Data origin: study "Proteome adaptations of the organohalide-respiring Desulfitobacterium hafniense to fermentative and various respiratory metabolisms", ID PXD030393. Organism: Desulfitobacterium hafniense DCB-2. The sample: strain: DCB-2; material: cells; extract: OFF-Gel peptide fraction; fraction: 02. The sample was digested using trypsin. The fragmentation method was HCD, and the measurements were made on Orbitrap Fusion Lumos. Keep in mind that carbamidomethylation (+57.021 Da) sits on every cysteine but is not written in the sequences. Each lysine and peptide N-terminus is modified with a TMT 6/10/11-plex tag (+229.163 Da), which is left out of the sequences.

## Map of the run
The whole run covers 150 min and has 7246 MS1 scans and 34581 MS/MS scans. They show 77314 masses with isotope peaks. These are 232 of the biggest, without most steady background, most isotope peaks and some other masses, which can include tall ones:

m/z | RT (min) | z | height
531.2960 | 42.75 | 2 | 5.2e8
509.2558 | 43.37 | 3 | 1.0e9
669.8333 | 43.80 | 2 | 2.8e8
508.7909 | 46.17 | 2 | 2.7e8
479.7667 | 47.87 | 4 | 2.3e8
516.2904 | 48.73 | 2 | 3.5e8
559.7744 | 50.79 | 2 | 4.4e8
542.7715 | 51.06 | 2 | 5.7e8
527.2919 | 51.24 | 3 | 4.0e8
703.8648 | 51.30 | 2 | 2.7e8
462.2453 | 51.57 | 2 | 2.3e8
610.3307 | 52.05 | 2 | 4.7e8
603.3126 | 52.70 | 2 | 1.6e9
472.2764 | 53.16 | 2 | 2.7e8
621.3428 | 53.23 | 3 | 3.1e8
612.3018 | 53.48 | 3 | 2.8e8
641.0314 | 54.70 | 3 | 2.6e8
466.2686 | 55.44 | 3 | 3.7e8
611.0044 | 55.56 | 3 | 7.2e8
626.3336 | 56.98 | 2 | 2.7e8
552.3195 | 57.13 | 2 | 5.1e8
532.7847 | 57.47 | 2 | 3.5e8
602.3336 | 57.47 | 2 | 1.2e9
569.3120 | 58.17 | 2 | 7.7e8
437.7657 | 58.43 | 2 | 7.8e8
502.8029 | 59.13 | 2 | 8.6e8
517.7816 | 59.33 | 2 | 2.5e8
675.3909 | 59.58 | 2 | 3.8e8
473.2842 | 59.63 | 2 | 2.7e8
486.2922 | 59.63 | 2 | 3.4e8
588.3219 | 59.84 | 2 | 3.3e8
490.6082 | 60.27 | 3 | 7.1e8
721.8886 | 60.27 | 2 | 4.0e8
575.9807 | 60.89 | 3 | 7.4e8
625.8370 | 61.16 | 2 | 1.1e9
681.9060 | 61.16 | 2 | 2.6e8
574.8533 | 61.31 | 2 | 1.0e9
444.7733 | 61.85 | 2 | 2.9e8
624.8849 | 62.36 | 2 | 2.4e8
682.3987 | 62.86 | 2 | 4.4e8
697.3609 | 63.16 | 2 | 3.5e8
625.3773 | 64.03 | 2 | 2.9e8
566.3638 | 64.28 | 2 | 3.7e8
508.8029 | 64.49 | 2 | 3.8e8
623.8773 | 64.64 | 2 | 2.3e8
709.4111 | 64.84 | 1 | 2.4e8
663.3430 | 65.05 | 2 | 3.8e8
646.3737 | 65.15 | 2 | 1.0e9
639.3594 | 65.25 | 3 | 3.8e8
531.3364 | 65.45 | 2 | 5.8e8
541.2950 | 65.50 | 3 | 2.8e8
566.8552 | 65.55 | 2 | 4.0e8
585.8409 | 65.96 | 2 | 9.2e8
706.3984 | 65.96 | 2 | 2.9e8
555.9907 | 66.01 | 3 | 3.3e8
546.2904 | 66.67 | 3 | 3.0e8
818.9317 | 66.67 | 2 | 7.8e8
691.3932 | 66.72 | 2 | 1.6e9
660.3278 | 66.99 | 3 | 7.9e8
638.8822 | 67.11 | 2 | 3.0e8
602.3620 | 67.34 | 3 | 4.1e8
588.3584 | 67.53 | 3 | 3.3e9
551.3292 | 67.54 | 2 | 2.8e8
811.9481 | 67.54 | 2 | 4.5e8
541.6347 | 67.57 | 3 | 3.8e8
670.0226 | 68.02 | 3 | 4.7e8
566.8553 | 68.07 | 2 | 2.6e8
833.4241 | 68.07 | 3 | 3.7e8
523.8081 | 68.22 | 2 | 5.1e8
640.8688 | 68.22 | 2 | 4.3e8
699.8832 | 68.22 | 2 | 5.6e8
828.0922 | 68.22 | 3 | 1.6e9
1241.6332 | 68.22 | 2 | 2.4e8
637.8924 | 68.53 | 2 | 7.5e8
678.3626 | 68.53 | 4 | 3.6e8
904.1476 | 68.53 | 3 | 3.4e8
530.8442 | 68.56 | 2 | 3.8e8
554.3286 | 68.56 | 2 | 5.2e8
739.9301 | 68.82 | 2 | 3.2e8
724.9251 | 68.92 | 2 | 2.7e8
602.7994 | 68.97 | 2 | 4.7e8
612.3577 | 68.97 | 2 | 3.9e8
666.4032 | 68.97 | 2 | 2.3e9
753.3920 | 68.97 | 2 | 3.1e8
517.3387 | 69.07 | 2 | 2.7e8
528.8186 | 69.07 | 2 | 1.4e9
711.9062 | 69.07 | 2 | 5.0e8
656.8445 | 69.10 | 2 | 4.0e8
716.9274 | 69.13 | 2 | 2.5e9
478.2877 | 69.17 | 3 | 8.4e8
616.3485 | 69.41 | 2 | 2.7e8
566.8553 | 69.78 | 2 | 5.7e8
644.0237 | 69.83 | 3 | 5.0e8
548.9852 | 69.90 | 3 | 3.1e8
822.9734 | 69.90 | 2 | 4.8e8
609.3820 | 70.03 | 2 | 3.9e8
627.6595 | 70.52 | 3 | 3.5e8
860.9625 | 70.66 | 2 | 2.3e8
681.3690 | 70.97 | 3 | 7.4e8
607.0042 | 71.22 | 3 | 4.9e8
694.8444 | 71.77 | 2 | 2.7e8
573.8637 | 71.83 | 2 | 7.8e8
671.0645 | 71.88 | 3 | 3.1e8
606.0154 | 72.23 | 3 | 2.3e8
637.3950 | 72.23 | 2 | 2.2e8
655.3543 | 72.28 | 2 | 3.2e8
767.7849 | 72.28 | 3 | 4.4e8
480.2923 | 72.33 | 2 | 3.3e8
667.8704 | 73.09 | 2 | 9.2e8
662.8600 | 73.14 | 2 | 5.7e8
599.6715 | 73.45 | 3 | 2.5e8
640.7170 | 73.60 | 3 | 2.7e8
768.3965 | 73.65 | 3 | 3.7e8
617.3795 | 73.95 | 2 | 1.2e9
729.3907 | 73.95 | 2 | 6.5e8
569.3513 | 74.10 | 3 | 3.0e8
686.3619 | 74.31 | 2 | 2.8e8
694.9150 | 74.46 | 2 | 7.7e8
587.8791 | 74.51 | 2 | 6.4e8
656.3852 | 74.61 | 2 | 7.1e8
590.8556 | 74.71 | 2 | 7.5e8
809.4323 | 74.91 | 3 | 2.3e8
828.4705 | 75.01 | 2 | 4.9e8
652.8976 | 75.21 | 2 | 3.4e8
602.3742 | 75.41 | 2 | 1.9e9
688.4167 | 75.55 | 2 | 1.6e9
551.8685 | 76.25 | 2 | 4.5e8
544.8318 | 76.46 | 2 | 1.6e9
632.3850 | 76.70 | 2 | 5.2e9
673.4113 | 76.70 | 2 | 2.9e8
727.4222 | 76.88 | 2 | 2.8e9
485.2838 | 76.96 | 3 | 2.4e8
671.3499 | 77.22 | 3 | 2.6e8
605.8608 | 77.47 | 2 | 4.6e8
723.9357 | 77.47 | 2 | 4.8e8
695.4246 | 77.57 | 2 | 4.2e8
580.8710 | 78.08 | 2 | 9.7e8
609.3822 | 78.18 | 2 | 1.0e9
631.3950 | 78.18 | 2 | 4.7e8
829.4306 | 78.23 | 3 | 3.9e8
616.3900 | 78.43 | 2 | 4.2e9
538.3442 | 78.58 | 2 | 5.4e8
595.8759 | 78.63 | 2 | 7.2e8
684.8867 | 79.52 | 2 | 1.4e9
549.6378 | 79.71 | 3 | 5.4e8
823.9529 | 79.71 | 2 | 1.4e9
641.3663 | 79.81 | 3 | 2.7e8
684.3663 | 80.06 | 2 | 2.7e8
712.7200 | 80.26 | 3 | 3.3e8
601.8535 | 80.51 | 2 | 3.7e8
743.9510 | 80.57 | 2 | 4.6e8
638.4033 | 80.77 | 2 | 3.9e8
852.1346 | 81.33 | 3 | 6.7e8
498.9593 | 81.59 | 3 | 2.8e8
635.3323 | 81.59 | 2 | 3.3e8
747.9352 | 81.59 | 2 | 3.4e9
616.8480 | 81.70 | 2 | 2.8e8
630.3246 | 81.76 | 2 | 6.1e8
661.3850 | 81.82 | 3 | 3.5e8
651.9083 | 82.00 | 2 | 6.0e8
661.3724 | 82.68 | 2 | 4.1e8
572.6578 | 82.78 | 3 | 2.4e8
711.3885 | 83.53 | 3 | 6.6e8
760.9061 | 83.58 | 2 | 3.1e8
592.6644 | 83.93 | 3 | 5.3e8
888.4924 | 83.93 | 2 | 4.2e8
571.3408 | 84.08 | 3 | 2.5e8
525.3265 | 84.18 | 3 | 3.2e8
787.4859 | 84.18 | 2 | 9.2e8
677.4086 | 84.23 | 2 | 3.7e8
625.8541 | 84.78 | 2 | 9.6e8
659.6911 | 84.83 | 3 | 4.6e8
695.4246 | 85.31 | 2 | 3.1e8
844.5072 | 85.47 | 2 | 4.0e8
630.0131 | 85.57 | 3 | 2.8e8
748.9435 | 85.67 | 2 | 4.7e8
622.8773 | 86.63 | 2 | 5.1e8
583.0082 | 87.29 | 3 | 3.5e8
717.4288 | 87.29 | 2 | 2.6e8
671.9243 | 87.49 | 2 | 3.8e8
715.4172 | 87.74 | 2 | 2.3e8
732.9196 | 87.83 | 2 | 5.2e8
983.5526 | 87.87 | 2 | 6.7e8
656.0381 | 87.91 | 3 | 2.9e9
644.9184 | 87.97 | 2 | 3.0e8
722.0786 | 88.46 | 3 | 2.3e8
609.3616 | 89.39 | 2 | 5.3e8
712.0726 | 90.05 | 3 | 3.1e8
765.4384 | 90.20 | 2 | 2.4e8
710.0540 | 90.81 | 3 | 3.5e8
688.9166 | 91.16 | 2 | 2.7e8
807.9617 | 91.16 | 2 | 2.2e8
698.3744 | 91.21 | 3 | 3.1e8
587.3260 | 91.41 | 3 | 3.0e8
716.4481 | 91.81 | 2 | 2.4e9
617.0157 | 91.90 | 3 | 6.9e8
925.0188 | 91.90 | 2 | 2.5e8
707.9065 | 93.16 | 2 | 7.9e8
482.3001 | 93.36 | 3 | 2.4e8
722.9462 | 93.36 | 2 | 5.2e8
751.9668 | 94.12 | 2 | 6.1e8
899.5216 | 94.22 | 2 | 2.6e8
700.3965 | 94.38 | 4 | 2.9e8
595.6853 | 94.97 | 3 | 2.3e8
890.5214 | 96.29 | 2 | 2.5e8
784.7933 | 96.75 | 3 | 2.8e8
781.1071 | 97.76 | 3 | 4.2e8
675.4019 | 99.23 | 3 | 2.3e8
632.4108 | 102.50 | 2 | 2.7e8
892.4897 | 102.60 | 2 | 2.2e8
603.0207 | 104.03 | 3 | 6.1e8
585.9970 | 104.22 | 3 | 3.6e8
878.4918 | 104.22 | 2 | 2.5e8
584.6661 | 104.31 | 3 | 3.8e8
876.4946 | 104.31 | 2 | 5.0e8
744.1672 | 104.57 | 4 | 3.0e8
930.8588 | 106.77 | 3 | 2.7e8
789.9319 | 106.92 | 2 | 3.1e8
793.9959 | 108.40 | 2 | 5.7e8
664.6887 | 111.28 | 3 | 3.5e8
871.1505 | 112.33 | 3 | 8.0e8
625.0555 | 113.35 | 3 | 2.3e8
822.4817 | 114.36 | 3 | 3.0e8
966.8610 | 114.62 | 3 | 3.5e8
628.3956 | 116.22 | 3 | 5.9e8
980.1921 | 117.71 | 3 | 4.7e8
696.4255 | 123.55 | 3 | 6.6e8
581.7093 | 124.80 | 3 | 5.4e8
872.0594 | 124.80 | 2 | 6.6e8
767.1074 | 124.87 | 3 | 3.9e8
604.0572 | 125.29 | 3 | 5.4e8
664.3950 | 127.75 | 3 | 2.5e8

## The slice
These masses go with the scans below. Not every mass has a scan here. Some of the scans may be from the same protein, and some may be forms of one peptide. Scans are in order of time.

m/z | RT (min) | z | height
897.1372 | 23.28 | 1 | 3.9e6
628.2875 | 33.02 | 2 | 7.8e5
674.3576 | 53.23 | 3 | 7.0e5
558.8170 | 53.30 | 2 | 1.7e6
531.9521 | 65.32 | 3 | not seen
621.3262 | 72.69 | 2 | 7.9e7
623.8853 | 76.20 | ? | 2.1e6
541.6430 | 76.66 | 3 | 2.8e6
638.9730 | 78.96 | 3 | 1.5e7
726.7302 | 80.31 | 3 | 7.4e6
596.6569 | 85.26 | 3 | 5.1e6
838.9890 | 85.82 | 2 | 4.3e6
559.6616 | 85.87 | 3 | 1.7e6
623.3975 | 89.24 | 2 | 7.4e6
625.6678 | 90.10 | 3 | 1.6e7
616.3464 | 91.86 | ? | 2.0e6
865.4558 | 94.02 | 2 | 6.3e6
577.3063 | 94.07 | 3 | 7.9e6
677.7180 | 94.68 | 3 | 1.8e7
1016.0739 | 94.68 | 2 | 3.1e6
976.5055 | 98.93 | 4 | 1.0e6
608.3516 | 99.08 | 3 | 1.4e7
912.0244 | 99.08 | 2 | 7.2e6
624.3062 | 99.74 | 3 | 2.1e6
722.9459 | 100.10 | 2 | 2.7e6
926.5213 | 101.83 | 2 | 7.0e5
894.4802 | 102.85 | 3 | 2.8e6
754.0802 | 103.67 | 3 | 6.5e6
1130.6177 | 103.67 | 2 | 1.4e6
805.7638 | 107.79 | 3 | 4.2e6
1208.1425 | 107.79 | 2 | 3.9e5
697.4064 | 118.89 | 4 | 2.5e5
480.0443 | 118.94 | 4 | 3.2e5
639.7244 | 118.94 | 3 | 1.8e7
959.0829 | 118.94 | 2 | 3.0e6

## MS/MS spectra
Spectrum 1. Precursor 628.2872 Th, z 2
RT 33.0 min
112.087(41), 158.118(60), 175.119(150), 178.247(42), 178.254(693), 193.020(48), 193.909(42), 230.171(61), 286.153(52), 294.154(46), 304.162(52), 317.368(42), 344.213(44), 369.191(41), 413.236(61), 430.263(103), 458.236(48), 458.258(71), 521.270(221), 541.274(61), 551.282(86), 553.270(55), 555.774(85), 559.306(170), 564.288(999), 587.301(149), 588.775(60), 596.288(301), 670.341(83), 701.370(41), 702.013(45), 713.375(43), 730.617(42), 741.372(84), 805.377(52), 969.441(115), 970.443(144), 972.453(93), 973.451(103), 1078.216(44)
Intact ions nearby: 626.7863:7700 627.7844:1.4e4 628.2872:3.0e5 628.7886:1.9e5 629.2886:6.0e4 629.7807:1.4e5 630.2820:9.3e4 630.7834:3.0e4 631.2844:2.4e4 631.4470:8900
Sequences that fit: {"NNEM[Oxidation]AM[Oxidation]ER": "high, 90%"}
Peak identities:
112.09,imm. R-NH3
175.12,y1
230.17,whole tag
286.15,y2-H2O
304.16,y2
344.21,b1
430.26,a2
458.24,y4-CH4SO
458.26,b2
559.31,a3
587.30,b3
596.29,p-CH4SO++
670.34,b4-CH4SO
741.37,b5-CH4SO
805.38,b5

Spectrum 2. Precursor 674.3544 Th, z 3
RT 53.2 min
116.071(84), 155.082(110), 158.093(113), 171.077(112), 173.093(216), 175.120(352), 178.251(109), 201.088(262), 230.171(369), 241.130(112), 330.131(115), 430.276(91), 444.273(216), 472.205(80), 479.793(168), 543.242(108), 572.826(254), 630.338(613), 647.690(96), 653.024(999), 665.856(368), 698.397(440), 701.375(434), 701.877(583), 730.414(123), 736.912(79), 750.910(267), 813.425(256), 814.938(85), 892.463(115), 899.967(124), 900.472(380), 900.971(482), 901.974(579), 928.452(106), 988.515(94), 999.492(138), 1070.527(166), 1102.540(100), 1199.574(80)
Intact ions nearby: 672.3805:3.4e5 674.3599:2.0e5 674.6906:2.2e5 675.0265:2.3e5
Sequences that fit: {"GNKEAADDAAVQAM[Oxidation]R": "very high, 99%"}
Peak identities:
158.09,y1-NH3
175.12,y1
230.17,whole tag
444.27,b4++
479.79,b5++
572.83,b7++
630.34,b8++
653.02,p-CH4SO+++
665.86,b9++
698.40,y7-CH4SO
701.38,b10++
701.88,b10++ iso1
750.91,b11++
813.43,y8-CH4SO
814.94,b12++
928.45,y9-CH4SO
999.49,y10-CH4SO
1070.53,y11-CH4SO
1199.57,y12-CH4SO

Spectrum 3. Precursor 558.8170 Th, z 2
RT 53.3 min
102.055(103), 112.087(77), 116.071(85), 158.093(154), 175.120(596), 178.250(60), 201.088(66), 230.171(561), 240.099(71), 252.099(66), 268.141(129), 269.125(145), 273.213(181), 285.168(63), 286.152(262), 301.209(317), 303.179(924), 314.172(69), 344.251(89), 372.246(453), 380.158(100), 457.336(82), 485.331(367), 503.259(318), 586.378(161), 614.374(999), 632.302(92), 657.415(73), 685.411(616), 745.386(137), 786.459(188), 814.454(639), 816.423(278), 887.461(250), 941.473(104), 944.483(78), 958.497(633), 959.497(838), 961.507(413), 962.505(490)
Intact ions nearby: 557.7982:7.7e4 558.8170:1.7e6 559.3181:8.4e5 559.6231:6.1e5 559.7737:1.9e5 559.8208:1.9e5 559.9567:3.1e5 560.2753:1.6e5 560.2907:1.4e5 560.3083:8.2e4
Sequences that fit: {"AALEAEQR": "very high, 99%"}
Peak identities:
102.06,imm. E
112.09,imm. R-NH3
158.09,y1-NH3
175.12,y1
201.09,int(EA)
230.17,whole tag
273.21,a1
285.17,y2-H2O
286.15,y2-NH3
301.21,b1
303.18,y2
314.17,int(ALE)
344.25,a2
372.25,b2
457.34,a3
485.33,b3
503.26,y4
586.38,a4
614.37,b4
632.30,y5
657.42,a5
685.41,b5
745.39,y6
786.46,a6
814.45,b6
816.42,y7

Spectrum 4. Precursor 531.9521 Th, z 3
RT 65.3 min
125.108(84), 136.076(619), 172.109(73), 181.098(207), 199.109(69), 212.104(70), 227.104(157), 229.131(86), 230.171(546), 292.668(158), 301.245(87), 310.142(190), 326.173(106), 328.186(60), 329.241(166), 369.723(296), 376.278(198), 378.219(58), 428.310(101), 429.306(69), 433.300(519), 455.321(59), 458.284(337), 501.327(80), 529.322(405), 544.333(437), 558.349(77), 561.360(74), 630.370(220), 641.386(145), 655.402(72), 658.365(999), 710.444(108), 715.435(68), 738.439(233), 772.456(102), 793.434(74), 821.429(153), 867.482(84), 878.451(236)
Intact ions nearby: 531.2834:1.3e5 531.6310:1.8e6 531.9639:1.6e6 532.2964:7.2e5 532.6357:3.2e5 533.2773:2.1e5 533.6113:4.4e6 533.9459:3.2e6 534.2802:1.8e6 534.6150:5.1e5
Sequences that fit: unidentified

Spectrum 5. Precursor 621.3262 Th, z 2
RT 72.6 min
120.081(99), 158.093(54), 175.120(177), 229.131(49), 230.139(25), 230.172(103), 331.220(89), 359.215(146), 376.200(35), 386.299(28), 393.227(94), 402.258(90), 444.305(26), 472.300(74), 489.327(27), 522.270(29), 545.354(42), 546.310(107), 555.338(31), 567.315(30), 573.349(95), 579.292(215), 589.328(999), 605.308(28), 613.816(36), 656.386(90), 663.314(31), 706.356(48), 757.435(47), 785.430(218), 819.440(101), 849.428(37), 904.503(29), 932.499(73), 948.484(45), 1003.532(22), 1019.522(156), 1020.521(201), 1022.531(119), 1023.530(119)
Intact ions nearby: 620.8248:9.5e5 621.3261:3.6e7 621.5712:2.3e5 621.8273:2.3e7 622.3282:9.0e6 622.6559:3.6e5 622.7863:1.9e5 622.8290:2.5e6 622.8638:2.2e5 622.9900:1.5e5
Sequences that fit: {"ELTM[Oxidation]EFAR": "very high, 99%"}
Peak identities:
120.08,imm. F
158.09,y1-NH3
175.12,y1
229.13,y2-NH3
230.17,whole tag
331.22,a1
359.22,b1
376.20,y3-NH3
393.23,y3
444.31,a2
472.30,b2
522.27,y4
545.35,a3
555.34,b3-H2O
573.35,b3
589.33,p-CH4SO++
605.31,y5-CH4SO
656.39,b4-CH4SO
706.36,y6-CH4SO
785.43,b5-CH4SO
819.44,y7-CH4SO
849.43,b5
932.50,b6-CH4SO
1003.53,b7-CH4SO

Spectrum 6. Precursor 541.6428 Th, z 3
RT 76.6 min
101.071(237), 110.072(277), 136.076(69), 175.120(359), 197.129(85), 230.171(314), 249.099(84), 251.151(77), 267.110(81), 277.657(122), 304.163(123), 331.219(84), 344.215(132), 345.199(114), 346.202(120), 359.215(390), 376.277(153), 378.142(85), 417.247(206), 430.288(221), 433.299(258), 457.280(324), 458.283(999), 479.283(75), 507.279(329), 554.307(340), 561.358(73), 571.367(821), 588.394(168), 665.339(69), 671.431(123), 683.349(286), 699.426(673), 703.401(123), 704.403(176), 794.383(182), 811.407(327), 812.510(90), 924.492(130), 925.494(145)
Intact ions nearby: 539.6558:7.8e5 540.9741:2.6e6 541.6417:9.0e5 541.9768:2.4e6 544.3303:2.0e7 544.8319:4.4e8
Sequences that fit: {"EVLQIQEHLER": "very high, 99%"}
Peak identities:
101.07,imm. Q
110.07,imm. H
175.12,y1
230.17,whole tag
249.10,int(EH-H2O)
251.15,int(HL)
267.11,int(EH)
277.66,y4++
304.16,y2
331.22,a1
359.22,b1
417.25,y3
430.29,a2
458.28,b2
554.31,y4
571.37,b3
665.34,y5-H2O
671.43,a4
683.35,y5
699.43,b4
794.38,y6-NH3
811.41,y6
812.51,b5
924.49,y7
925.49,y7 iso1

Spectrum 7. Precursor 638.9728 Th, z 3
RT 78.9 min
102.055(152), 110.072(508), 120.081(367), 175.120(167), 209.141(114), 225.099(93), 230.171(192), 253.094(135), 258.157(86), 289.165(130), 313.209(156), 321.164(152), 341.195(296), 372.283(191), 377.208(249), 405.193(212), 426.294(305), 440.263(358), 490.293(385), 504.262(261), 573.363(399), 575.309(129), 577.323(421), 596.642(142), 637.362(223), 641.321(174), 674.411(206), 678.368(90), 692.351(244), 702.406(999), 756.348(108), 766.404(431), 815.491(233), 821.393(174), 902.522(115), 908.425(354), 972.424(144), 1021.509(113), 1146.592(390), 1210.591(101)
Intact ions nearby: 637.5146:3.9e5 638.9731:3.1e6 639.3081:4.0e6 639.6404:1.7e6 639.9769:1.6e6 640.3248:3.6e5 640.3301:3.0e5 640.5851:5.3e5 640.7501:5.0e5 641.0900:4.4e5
Sequences that fit: {"M[Oxidation]IFELSEDHVM[Dioxidation]MR": "low, 50%", "M[Oxidation]IFELSEDHVMM[Dioxidation]R": "very low, 35%"}
The peaks do not settle the modification site.
Peak identities, assuming the first:
102.06,imm. E
110.07,imm. H
120.08,imm. F
175.12,y1
230.17,whole tag
377.21,b1
426.29,b2-CH4SO
490.29,b2
573.36,b3-CH4SO
637.36,b3
702.41,b4-CH4SO
766.40,b4
815.49,b5-CH4SO
902.52,b6-CH4SO
1146.59,b8-CH4SO
1210.59,b8

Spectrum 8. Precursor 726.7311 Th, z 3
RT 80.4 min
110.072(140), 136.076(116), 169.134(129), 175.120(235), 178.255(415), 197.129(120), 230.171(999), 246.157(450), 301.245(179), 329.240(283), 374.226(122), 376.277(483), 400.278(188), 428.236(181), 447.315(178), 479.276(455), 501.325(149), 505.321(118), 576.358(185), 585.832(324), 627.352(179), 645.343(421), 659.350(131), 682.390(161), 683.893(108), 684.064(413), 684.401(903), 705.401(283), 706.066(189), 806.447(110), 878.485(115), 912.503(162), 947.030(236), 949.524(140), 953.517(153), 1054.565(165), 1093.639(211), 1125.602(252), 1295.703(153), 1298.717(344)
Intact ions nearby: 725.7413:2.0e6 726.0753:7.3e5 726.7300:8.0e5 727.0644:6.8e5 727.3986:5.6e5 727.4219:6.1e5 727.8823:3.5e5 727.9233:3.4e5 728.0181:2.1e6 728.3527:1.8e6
Sequences that fit: {"M[Oxidation]DKGDVNM[Oxidation]LPVLEAR": "low, 50%", "none of these": "low, 50%"}
Peak identities:
175.12,y1
230.17,whole tag
246.16,y2
428.24,b2-CH4SO
684.40,y6
1093.64,y10-CH4SO

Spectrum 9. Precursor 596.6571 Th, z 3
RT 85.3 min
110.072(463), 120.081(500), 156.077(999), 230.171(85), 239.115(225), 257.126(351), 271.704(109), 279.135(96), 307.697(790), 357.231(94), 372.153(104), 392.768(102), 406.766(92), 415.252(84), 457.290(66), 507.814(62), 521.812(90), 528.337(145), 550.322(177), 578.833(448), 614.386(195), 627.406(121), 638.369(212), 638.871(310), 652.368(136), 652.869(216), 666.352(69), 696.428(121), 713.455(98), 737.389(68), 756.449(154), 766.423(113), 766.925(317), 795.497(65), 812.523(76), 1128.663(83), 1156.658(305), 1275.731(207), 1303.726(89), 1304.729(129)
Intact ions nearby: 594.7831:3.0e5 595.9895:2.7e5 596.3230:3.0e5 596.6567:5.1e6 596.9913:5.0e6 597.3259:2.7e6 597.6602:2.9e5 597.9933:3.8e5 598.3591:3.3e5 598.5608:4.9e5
Sequences that fit: {"RLDVVTEGGFIDTH": "very high, 99%"}
Peak identities:
110.07,imm. H
120.08,imm. F
156.08,y1
230.17,whole tag
239.12,y2-H2O
257.13,y2
307.70,b3++
357.23,b4++
372.15,y3
406.77,b5++
457.29,b6++
521.81,b7++
550.32,b8++
578.83,b9++
614.39,b3
652.37,b10++
652.87,b10++ iso1
696.43,b4-NH3
713.46,b4
766.42,b12++
795.50,b5-NH3
812.52,b5
1128.66,a9
1156.66,b9
1275.73,a10
1303.73,b10
1304.73,b10 iso1

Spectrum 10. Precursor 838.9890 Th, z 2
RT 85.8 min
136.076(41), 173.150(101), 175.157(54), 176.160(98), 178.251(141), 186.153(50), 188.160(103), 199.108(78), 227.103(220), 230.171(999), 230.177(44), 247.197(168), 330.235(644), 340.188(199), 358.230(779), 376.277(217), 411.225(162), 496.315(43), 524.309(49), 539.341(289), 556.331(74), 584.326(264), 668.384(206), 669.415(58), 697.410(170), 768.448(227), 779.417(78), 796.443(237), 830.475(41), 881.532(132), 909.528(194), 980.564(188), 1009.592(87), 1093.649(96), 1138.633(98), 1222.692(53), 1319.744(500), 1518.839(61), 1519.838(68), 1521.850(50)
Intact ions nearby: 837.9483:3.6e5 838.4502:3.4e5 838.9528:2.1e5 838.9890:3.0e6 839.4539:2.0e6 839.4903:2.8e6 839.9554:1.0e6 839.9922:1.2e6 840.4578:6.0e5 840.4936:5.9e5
Sequences that fit: {"QPELALQEYK": "very high, 99%"}
Peak identities:
136.08,imm. Y
199.11,int(PE-CO)
227.10,int(PE)
230.17,whole tag
330.24,a1
340.19,int(PEL)
358.23,b1
376.28,y1
411.23,int(PELA)
524.31,int(PELAL)
539.34,y2
556.33,a3
584.33,b3
668.38,y3
669.42,a4
697.41,b4
768.45,b5
779.42,y4-NH3
796.44,y4
830.48,p-NH3++
881.53,b6
909.53,y5
980.56,y6
1009.59,b7
1093.65,y7
1138.63,b8
1222.69,y8
1319.74,y9

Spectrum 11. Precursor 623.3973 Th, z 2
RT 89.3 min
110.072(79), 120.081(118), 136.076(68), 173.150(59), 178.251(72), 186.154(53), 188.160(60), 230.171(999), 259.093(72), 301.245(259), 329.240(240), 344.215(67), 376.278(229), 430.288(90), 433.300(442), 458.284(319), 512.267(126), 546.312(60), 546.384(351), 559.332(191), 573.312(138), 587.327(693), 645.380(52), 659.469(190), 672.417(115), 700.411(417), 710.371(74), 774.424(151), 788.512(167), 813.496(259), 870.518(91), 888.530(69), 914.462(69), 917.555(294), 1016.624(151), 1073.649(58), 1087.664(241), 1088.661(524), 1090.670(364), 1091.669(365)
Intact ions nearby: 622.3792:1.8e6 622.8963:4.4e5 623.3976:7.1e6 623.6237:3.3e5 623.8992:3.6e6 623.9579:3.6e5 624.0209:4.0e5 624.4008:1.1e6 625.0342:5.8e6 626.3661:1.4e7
Sequences that fit: {"VEEILGK": "very high, 99%"}
Peak identities:
230.17,whole tag
259.09,int(EE)
301.25,a1
329.24,b1
376.28,y1
430.29,a2
433.30,y2
458.28,b2
546.38,y3
559.33,a3
587.33,b3
659.47,y4
672.42,a4
700.41,b4
788.51,y5
813.50,b5
870.52,b6
917.56,y6

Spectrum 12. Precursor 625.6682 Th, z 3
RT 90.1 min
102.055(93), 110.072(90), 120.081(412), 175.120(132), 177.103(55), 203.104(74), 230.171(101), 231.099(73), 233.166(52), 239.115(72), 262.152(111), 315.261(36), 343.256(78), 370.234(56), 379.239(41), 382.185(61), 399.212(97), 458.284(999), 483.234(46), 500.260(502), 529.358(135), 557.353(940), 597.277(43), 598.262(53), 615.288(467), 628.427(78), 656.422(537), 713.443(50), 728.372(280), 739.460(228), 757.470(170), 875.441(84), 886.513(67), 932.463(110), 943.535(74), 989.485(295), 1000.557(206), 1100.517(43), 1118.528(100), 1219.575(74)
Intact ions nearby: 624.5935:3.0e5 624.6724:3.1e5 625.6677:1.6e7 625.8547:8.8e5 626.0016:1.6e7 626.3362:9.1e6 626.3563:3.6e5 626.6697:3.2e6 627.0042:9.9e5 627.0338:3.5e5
Sequences that fit: {"LDVVTEGGFIDTHSR": "very high, 99%"}
Peak identities:
102.06,imm. E
110.07,imm. H
120.08,imm. F
175.12,y1
203.10,int(TE-CO)
230.17,whole tag
231.10,int(TE)
239.12,int(TH)
262.15,y2
315.26,a1
343.26,b1
382.19,y3-NH3
399.21,y3
458.28,b2
483.23,y4-NH3
500.26,y4
529.36,a3
557.35,b3
597.28,y5-H2O
598.26,y5-NH3
615.29,y5
628.43,a4
656.42,b4
728.37,y6
739.46,b5-H2O
757.47,b5
875.44,y7
886.51,b6
932.46,y8
943.54,b7
989.49,y9
1000.56,b8
1100.52,y10-H2O
1118.53,y10
1219.58,y11

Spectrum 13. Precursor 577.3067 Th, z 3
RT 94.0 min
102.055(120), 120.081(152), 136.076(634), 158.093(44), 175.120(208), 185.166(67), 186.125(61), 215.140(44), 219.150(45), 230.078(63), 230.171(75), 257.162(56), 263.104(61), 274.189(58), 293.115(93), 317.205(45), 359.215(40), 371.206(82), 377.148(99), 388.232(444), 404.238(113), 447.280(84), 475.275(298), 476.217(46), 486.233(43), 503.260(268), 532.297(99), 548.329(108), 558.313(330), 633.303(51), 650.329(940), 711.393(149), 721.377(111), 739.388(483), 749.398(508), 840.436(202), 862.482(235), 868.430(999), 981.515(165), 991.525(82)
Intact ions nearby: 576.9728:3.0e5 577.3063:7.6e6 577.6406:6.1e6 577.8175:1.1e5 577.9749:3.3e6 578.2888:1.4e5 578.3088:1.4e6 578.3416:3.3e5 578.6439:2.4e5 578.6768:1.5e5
Sequences that fit: {"SSATYELVFDNVR": "very high, 99%"}
Peak identities:
102.06,imm. E
120.08,imm. F
136.08,imm. Y
158.09,y1-NH3
175.12,y1
230.08,int(DN)
230.17,whole tag
257.16,y2-NH3
263.10,int(FD)
274.19,y2
293.12,int(YE)
317.21,b1
371.21,y3-NH3
377.15,int(FDN)
388.23,y3
404.24,b2
447.28,a3
475.28,b3
476.22,int(VFDN)
486.23,y4-NH3
503.26,y4
558.31,b4-H2O
633.30,y5-NH3
650.33,y5
711.39,a5
721.38,b5-H2O
739.39,b5
749.40,y6
840.44,a6
862.48,y7
868.43,b6
981.52,b7
991.53,y8

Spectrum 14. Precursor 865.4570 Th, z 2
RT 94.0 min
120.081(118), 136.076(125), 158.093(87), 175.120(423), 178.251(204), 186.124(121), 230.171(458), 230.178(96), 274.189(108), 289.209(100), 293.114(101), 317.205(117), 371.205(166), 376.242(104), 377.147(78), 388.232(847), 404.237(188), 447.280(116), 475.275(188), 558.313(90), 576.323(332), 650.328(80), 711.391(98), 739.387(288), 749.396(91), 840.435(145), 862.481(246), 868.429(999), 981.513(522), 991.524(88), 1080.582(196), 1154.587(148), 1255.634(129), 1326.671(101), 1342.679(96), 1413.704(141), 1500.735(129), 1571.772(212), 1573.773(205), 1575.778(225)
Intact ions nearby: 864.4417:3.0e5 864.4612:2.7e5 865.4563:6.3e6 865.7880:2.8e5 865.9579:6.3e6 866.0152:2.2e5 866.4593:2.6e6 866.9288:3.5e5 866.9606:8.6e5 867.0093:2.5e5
The same neutral mass as scan 13, at another charge and at about the same time. Shared peaks include that scan's b7, y1, y2, y3, y5, y6, y7 and y8.
Sequences that fit: {"SSATYELVFDNVR": "very high, 99%"}
Peak identities:
120.08,imm. F
136.08,imm. Y
158.09,y1-NH3
175.12,y1
230.17,whole tag
274.19,y2
289.21,a1
293.11,int(YE)
317.21,b1
371.21,y3-NH3
376.24,a2
377.15,int(FDN)
388.23,y3
404.24,b2
447.28,a3
475.28,b3
558.31,b4-H2O
576.32,b4
650.33,y5
711.39,a5
739.39,b5
749.40,y6
840.44,a6
862.48,y7
868.43,b6
981.51,b7
991.52,y8
1080.58,b8
1154.59,y9
1255.63,y10
1326.67,y11
1342.68,b10
1413.70,y12

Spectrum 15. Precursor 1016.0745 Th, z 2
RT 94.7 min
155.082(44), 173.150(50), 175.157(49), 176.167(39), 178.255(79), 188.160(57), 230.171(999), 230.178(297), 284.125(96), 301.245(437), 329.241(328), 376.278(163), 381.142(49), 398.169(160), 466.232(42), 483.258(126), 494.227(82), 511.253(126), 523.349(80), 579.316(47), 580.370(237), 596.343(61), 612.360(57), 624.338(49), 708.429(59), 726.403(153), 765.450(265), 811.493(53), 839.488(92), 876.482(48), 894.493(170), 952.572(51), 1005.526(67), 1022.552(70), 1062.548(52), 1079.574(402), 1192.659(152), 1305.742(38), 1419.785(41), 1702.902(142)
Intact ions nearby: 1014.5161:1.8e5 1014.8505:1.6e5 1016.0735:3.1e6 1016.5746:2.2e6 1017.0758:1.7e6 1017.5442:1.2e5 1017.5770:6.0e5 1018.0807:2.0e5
Sequences that fit: {"VPGENLLGQEGQGFK": "very high, 99%"}
Peak identities:
155.08,int(PG)
230.17,whole tag
284.13,int(PGE)
301.25,a1
329.24,b1
376.28,y1
398.17,int(PGEN)
511.25,int(PGENL)
523.35,y2
580.37,y3
612.36,b4
624.34,int(PGENLL)
708.43,y4
726.40,b5
765.45,y5
811.49,a6
839.49,b6
876.48,y6-H2O
894.49,y6
952.57,b7
1005.53,y7-NH3
1022.55,y7
1062.55,y8-NH3
1079.57,y8
1192.66,y9
1305.74,y10
1419.79,y11
1702.90,y14

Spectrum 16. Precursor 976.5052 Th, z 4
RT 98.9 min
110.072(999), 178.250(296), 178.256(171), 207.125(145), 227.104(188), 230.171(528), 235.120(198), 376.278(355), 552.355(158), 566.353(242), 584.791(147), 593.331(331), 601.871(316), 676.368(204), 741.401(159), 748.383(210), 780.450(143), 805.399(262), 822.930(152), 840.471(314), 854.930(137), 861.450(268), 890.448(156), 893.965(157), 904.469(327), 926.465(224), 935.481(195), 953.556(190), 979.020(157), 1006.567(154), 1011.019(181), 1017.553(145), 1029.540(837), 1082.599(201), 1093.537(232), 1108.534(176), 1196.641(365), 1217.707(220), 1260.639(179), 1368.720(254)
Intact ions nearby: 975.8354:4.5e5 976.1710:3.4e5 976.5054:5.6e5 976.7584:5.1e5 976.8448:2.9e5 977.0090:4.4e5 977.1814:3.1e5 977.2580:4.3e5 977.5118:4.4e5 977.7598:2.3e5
Sequences that fit: {"M[Oxidation]IEEGVLENPHVDAALGLHVTPELPAGQM[Oxidation]GCK": "high, 90%"}
Peak identities:
110.07,imm. H
230.17,whole tag
376.28,y1
593.33,y3
676.37,y4-CH4SO
741.40,b5-CH4SO
748.38,b4
805.40,b5
840.47,b6-CH4SO
854.93,b13++
861.45,y6-CH4SO
890.45,b14++
904.47,b6
953.56,b7-CH4SO
1011.02,b17++
1017.55,b7
1029.54,y8-CH4SO
1082.60,b8-CH4SO
1093.54,y8
1196.64,b9-CH4SO
1260.64,b9
1368.72,y11-CH4SO

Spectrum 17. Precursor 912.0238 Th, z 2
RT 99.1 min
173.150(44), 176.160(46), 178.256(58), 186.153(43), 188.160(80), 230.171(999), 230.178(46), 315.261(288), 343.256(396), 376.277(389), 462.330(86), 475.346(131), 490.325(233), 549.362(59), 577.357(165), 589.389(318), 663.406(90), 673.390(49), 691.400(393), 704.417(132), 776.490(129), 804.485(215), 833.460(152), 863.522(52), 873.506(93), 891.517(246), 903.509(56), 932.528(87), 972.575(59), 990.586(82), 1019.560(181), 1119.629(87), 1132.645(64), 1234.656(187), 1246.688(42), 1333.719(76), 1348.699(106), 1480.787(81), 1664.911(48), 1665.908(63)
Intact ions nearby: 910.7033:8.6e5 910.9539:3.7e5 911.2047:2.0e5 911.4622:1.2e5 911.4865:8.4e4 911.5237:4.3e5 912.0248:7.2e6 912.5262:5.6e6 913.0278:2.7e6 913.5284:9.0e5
Sequences that fit: {"LFSNLSVEDNVK": "very high, 99%"}
Peak identities:
230.17,whole tag
315.26,a1
343.26,b1
376.28,y1
462.33,a2
475.35,y2
490.33,b2
549.36,a3
577.36,b3
589.39,y3
663.41,a4
673.39,b4-H2O
691.40,b4
704.42,y4
776.49,a5
804.49,b5
833.46,y5
863.52,a6
873.51,b6-H2O
891.52,b6
903.51,p-NH3++
932.53,y6
972.58,b7-H2O
990.59,b7
1019.56,y7
1119.63,b8
1132.65,y8
1234.66,b9
1246.69,y9
1333.72,y10
1348.70,b10
1480.79,y11

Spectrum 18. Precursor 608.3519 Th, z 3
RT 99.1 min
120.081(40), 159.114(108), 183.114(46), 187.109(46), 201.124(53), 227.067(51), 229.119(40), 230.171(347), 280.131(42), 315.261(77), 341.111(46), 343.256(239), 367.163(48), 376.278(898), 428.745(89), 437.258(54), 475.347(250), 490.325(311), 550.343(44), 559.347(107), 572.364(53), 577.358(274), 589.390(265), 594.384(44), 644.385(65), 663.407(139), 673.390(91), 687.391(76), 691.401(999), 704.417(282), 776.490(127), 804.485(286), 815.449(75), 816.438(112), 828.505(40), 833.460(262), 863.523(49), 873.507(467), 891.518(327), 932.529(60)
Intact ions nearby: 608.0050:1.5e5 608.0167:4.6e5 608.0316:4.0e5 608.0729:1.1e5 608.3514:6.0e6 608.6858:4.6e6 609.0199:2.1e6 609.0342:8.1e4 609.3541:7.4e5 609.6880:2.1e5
The same neutral mass as scan 17, at another charge and at about the same time. The peaks in common include that scan's b5, b6, y1, y2, y3, y4, y5 and y6.
Sequences that fit: {"LFSNLSVEDNVK": "very high, 99%"}
Peak identities:
120.08,imm. F
159.11,int(SV-CO)
183.11,int(LS-H2O)
187.11,int(SV)
201.12,int(LS)
229.12,int(VE)
230.17,whole tag
315.26,a1
343.26,b1
376.28,y1
475.35,y2
490.33,b2
559.35,b3-H2O
572.36,y3-NH3
577.36,b3
589.39,y3
663.41,a4
673.39,b4-H2O
687.39,y4-NH3
691.40,b4
704.42,y4
776.49,a5
804.49,b5
815.45,y5-H2O
816.44,y5-NH3
833.46,y5
863.52,a6
873.51,b6-H2O
891.52,b6
932.53,y6

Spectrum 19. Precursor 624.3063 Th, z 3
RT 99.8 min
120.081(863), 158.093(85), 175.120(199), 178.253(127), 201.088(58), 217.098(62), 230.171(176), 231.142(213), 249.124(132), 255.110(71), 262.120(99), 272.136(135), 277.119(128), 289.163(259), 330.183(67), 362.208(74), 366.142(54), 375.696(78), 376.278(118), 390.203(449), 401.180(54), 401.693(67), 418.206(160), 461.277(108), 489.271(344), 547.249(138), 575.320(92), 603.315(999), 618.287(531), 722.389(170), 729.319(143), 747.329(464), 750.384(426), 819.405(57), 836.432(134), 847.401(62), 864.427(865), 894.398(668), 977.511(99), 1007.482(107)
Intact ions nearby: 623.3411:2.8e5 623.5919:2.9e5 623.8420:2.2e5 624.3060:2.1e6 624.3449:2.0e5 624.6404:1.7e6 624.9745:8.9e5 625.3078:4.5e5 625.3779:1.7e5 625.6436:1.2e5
Sequences that fit: not identified

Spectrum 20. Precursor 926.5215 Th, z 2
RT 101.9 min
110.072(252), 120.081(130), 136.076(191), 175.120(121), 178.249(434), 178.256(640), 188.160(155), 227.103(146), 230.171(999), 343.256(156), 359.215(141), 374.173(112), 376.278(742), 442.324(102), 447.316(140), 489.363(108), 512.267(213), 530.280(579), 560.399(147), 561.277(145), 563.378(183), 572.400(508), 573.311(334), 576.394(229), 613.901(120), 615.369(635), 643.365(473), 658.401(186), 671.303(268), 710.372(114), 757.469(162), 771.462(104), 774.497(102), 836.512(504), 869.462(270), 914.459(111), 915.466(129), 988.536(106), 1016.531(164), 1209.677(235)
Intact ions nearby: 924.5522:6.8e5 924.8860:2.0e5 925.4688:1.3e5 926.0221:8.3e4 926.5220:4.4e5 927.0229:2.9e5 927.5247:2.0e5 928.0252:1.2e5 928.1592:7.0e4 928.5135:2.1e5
Sequences that fit: {"EGGGIPEFPYSLK": "very high, 99%"}
Peak identities:
120.08,imm. F
136.08,imm. Y
230.17,whole tag
359.22,b1
374.17,int(PEF)
376.28,y1
489.36,y2
512.27,b4-H2O
530.28,b4
576.39,y3
615.37,a5
643.37,b5
836.51,y5
869.46,b7
988.54,a8
1016.53,b8
1209.68,y8

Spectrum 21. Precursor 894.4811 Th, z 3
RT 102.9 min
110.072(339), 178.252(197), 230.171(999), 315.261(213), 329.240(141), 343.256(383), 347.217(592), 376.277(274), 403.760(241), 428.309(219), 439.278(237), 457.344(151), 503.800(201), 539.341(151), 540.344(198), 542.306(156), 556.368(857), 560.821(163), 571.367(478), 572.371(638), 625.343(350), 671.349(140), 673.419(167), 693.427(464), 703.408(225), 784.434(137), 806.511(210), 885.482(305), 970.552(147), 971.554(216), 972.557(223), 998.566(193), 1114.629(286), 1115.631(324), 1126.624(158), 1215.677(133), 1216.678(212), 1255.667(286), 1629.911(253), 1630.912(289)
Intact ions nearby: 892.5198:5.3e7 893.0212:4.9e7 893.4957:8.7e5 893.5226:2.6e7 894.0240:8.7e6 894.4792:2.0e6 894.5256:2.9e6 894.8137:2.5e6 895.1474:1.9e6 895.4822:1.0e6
Sequences that fit: {"VVQHLAENEIEQLTLEM[Oxidation]ANVR": "high, 90%"}
Peak identities:
110.07,imm. H
230.17,whole tag
329.24,b1
347.22,b4++
403.76,b5++
428.31,b2
439.28,b6++
503.80,b7++
539.34,b3-NH3
542.31,y5-CH4SO
556.37,b3
560.82,b8++
625.34,b9++
671.35,y6-CH4SO
693.43,b4
784.43,y7-CH4SO
806.51,b5
885.48,y8-CH4SO
998.57,y9-CH4SO
1126.62,y10-CH4SO
1255.67,y11-CH4SO

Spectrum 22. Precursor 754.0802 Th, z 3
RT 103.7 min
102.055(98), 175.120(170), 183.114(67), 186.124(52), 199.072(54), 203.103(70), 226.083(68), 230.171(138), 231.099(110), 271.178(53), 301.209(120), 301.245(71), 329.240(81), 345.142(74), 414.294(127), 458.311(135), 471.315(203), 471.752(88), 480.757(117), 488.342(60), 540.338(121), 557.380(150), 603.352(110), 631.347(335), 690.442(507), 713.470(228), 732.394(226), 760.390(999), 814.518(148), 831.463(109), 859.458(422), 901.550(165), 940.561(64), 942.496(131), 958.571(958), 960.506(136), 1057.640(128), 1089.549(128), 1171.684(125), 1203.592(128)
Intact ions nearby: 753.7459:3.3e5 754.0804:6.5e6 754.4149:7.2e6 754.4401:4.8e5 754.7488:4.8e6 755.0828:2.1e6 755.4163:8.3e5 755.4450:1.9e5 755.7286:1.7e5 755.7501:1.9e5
Sequences that fit: {"ALGCEVTENVGSTGVVGLLR": "very high, 99%"}
Peak identities:
102.06,imm. E
175.12,y1
203.10,int(TE-CO)
230.17,whole tag
231.10,int(TE)
271.18,y2-NH3
301.21,b1
345.14,int(TEN)
414.29,b2
458.31,y4
471.32,b3
557.38,y5
603.35,a4
631.35,b4
713.47,y7
732.39,a5
760.39,b5
814.52,y8
831.46,a6
859.46,b6
901.55,y9
940.56,y10-H2O
942.50,b7-H2O
958.57,y10
960.51,b7
1057.64,y11
1089.55,b8
1171.68,y12
1203.59,b9

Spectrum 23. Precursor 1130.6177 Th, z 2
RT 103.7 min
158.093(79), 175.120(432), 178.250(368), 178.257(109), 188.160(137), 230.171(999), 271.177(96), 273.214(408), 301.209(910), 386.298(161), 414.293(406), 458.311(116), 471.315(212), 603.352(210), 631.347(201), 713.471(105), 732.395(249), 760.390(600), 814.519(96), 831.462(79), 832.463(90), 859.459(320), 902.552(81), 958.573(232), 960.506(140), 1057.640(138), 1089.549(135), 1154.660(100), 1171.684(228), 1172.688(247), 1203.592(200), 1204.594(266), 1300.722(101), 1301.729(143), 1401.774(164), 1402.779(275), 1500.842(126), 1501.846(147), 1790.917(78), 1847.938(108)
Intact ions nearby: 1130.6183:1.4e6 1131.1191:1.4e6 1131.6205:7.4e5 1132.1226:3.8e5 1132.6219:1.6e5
The same neutral mass as scan 22, in a different charge state and at about the same time. The peaks in common include scan 22's b9, y1, y4, y7, y8, y10, y11 and y12.
Sequences that fit: {"ALGCEVTENVGSTGVVGLLR": "very high, 99%"}
Peak identities:
158.09,y1-NH3
175.12,y1
230.17,whole tag
271.18,y2-NH3
273.21,a1
301.21,b1
386.30,a2
414.29,b2
458.31,y4
471.32,b3
603.35,a4
631.35,b4
713.47,y7
732.40,a5
760.39,b5
814.52,y8
831.46,a6
859.46,b6
958.57,y10
960.51,b7
1057.64,y11
1089.55,b8
1154.66,y12-NH3
1171.68,y12
1172.69,y12 iso1
1203.59,b9
1204.59,b9 iso1
1300.72,y13
1301.73,y13 iso1
1401.77,y14
1402.78,y14 iso1
1500.84,y15
1501.85,y15 iso1

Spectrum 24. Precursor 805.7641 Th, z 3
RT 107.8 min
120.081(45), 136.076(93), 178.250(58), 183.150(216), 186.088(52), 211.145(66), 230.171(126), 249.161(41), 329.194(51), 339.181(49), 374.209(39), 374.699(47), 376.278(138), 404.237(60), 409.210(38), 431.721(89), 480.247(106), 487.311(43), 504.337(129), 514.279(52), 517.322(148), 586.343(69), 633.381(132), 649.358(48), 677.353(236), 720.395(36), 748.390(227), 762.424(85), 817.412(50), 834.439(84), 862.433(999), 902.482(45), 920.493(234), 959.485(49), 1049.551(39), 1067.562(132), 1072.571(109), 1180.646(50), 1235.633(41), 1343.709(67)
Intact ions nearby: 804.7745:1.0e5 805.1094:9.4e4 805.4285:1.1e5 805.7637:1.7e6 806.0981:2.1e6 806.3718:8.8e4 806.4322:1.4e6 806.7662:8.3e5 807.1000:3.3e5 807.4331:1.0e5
Sequences that fit: {"SSLCANPIYLFGTEEQK": "very high, 99%"}
Peak identities:
120.08,imm. F
136.08,imm. Y
183.15,int(PI-CO)
186.09,int(AN)
211.15,int(PI)
230.17,whole tag
374.21,int(PIY)
376.28,y1
404.24,b2
487.31,y2-NH3
504.34,y2
517.32,b3
633.38,y3
649.36,a4
677.35,b4
720.40,y10-NH3++
748.39,b5
762.42,y4
834.44,a6
862.43,b6
902.48,y6-H2O
920.49,y6
959.49,b7
1049.55,y7-H2O
1067.56,y7
1072.57,b8
1180.65,y8
1235.63,b9
1343.71,y9

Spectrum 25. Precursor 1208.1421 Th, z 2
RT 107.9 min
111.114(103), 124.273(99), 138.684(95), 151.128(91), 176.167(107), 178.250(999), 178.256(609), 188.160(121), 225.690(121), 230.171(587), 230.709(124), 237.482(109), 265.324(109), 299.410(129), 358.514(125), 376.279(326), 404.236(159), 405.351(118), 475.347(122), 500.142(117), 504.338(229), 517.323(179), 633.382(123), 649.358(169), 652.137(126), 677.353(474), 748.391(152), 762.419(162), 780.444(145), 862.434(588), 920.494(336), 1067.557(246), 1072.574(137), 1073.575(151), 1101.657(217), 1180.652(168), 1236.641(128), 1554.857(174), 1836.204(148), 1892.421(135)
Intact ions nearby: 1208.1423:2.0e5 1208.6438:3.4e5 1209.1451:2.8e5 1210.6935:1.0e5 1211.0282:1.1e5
The same neutral mass as scan 24, at another charge and at about the same time. Recurring here: scan 24's b8, y1, y2, y3, y4, y6, y7 and y8.
Sequences that fit: {"SSLCANPIYLFGTEEQK": "very high, 99%"}
Peak identities:
230.17,whole tag
376.28,y1
404.24,b2
504.34,y2
517.32,b3
633.38,y3
649.36,a4
677.35,b4
748.39,b5
762.42,y4
862.43,b6
920.49,y6
1067.56,y7
1072.57,b8
1073.58,b8 iso1
1180.65,y8

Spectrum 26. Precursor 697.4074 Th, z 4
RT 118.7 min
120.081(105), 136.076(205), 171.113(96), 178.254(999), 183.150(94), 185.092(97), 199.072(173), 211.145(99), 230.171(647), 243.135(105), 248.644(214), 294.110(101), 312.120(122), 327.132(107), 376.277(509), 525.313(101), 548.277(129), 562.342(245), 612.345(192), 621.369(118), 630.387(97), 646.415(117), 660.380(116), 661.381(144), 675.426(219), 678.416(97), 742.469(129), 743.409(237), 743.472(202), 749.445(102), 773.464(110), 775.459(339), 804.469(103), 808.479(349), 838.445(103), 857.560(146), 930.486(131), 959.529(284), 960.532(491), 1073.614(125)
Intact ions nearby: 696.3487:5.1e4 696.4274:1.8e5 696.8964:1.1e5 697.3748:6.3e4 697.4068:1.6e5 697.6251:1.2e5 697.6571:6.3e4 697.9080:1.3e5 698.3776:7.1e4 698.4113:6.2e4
Sequences that fit: {"VLGFELGADDYLVKPFSTK": "low, 60%", "none of these": "low, 40%"}
Peak identities:
120.08,imm. F
136.08,imm. Y
230.17,whole tag
376.28,y1
646.42,b4
775.46,b5
808.48,y5

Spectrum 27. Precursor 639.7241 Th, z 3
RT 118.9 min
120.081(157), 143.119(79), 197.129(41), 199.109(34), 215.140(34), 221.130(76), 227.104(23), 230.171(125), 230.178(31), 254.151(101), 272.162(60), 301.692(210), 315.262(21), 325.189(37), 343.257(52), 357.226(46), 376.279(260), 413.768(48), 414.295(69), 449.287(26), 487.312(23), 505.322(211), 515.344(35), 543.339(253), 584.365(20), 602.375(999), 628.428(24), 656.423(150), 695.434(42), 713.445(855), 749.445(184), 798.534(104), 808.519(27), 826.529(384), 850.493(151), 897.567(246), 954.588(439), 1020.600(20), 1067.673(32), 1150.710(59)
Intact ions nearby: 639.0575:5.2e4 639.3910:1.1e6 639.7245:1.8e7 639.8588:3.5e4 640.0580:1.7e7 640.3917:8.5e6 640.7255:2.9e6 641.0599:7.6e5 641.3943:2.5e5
Sequences that fit: {"LAELGLAGITFPEK": "very high, 99%"}
Peak identities:
120.08,imm. F
197.13,int(IT-H2O)
199.11,int(PE-CO)
215.14,int(IT)
227.10,int(PE)
230.17,whole tag
254.15,int(GIT-H2O)
272.16,int(GIT)
301.69,y3++
315.26,a1
343.26,b1
376.28,y1
414.30,b2
487.31,y2-H2O
505.32,y2
515.34,a3
543.34,b3
584.37,y3-H2O
602.38,y3
628.43,a4
656.42,b4
695.43,b5-H2O
713.45,b5
749.45,y4
798.53,a6
808.52,b6-H2O
826.53,b6
850.49,y5
897.57,b7
954.59,b8
1020.60,y7
1067.67,b9
1150.71,b10-H2O

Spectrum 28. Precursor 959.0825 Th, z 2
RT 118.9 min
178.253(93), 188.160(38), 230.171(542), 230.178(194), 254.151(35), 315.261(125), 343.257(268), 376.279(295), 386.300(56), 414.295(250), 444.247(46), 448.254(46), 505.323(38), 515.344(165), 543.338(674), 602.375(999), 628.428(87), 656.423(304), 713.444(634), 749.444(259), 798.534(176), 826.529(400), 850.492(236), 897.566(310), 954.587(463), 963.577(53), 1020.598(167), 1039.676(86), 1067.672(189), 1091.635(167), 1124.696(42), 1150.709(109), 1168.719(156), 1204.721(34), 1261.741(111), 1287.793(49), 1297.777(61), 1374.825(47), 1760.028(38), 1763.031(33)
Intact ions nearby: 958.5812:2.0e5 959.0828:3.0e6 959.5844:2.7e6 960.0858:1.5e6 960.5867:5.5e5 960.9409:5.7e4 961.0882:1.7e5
Same neutral mass as scan 27, in a different charge state and at about the same time. The peaks in common include scan 27's b8, b9, y1, y2, y3, y4, y5 and y7.
Sequences that fit: {"LAELGLAGITFPEK": "very high, 99%"}
Peak identities:
230.17,whole tag
315.26,a1
343.26,b1
376.28,y1
386.30,a2
414.30,b2
505.32,y2
515.34,a3
543.34,b3
602.38,y3
628.43,a4
656.42,b4
713.44,b5
749.44,y4
798.53,a6
826.53,b6
850.49,y5
897.57,b7
954.59,b8
963.58,y6
1020.60,y7
1039.68,a9
1067.67,b9
1091.64,y8
1150.71,b10-H2O
1168.72,b10
1204.72,y9
1261.74,y10
1297.78,b11-H2O
1374.83,y11

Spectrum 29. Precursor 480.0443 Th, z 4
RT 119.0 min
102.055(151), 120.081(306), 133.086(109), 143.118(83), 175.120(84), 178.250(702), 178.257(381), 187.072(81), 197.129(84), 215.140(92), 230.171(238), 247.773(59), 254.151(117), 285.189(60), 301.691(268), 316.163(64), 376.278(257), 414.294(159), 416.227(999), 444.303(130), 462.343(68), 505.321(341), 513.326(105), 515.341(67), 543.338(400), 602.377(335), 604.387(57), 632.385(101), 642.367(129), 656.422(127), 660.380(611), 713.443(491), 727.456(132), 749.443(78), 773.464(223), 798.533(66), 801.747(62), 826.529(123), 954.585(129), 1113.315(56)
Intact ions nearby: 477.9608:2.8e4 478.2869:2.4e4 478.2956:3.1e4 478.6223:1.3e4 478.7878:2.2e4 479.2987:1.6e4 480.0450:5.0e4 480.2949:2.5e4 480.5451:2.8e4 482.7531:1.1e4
The same neutral mass as scan 28, in a different charge state and at about the same time. The peaks in common include that scan's b4, b5, b6, b8, y1, y2, y3 and y4.
Sequences that fit: {"LAELGLAGITFPEK": "very high, 99%"}
Peak identities:
102.06,imm. E
120.08,imm. F
230.17,whole tag
301.69,y3++
376.28,y1
414.29,b2
505.32,y2
515.34,a3
543.34,b3
602.38,y3
656.42,b4
713.44,b5
749.44,y4
798.53,a6
826.53,b6
954.59,b8

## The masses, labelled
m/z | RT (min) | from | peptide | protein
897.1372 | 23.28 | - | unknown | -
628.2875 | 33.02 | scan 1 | NNEM[Oxidation]AM[Oxidation]ER | Fructose-1,6-bisphosphatase (B8FZ80)
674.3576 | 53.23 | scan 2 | GNKEAADDAAVQAM[Oxidation]R | Fructose-1,6-bisphosphatase (B8FZ80)
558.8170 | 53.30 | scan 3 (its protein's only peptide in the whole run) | AALEAEQR | histidine kinase (B8FPP8) (rests on one peptide)
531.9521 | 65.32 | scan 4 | unknown | -
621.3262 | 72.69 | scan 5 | ELTM[Oxidation]EFAR | Fructose-1,6-bisphosphatase (B8FZ80)
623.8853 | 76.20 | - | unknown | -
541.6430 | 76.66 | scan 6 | EVLQIQEHLER | Flagellin (B8FTT3)
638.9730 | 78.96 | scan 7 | M[Oxidation]IFELSEDHVM[Dioxidation]MR (site uncertain) | Acyl-CoA dehydrogenase domain protein (B8FXG7)
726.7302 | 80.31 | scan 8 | M[Oxidation]DKGDVNM[Oxidation]LPVLEAR (uncertain) | ABC transporter related (B8G0I1), if the peptide is right
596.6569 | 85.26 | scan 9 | RLDVVTEGGFIDTH | Uncharacterized protein (B8FYK0)
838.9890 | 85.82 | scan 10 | QPELALQEYK | Amidohydrolase (B8FUG1)
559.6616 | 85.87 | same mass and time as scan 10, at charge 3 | QPELALQEYK | Amidohydrolase (B8FUG1)
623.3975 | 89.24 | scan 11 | VEEILGK | Metal dependent phosphohydrolase (B8G0A1)
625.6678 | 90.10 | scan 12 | LDVVTEGGFIDTHSR | Uncharacterized protein (B8FYK0)
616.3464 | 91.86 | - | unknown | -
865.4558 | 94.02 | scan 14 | SSATYELVFDNVR | Acyl-CoA dehydrogenase domain protein (B8FXG7)
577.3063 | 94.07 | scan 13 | SSATYELVFDNVR | Acyl-CoA dehydrogenase domain protein (B8FXG7)
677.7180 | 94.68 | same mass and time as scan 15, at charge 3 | VPGENLLGQEGQGFK | Acyl-CoA dehydrogenase domain protein (B8FXG7)
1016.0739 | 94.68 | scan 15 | VPGENLLGQEGQGFK | Acyl-CoA dehydrogenase domain protein (B8FXG7)
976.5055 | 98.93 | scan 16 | M[Oxidation]IEEGVLENPHVDAALGLHVTPELPAGQM[Oxidation]GCK | Amidohydrolase (B8FUG1)
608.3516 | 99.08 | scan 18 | LFSNLSVEDNVK | ABC transporter related (B8G0I1)
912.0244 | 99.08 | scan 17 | LFSNLSVEDNVK | ABC transporter related (B8G0I1)
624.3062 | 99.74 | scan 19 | unknown | -
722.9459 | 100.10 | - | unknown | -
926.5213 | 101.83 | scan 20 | EGGGIPEFPYSLK | Flagellin (B8FTT3)
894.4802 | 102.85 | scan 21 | VVQHLAENEIEQLTLEM[Oxidation]ANVR | Flagellar motor switch protein FliG (B8FTR5)
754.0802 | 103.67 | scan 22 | ALGCEVTENVGSTGVVGLLR | Amidohydrolase (B8FUG1)
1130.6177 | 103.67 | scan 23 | ALGCEVTENVGSTGVVGLLR | Amidohydrolase (B8FUG1)
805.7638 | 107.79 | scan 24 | SSLCANPIYLFGTEEQK | Acyl-CoA dehydrogenase domain protein (B8FXG7)
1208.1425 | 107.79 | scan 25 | SSLCANPIYLFGTEEQK | Acyl-CoA dehydrogenase domain protein (B8FXG7)
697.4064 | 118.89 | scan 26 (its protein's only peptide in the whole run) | VLGFELGADDYLVKPFSTK (uncertain) | Stage 0 sporulation protein A homolog (B8FRJ5), if the peptide is right (rests on one peptide)
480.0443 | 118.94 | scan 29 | LAELGLAGITFPEK | Acyl-CoA dehydrogenase domain protein (B8FXG7)
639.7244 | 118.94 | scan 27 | LAELGLAGITFPEK | Acyl-CoA dehydrogenase domain protein (B8FXG7)
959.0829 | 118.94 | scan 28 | LAELGLAGITFPEK | Acyl-CoA dehydrogenase domain protein (B8FXG7)

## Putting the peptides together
- Scans 1, 2 and 5: 3 peptides of Fructose-1,6-bisphosphatase (Dhaf_4837, B8FZ80). These scans cover residues 2-17 and 33-47 of its 330 residues.
- Scans 6 and 20: 2 peptides of Flagellin (Dhaf_4167, B8FTT3). These scans cover residues 114-124 and 579-591 of its 984 residues.
- Scans 7, 13, 14, 15, 24, 25, 27, 28 and 29: 5 peptides of Acyl-CoA dehydrogenase domain protein (Dhaf_2863, B8FXG7). These scans cover residues 1-13, 45-58, 91-107 and 206-233 of its 380 residues.
- Scans 9 and 12: 2 peptides of Uncharacterized protein (Dhaf_2900, B8FYK0). These scans cover residues 126-141 of its 158 residues.
- Scans 10, 16, 22 and 23: 3 peptides of Amidohydrolase (Dhaf_4224, B8FUG1). These scans cover residues 26-35, 46-65 and 148-179 of its 391 residues.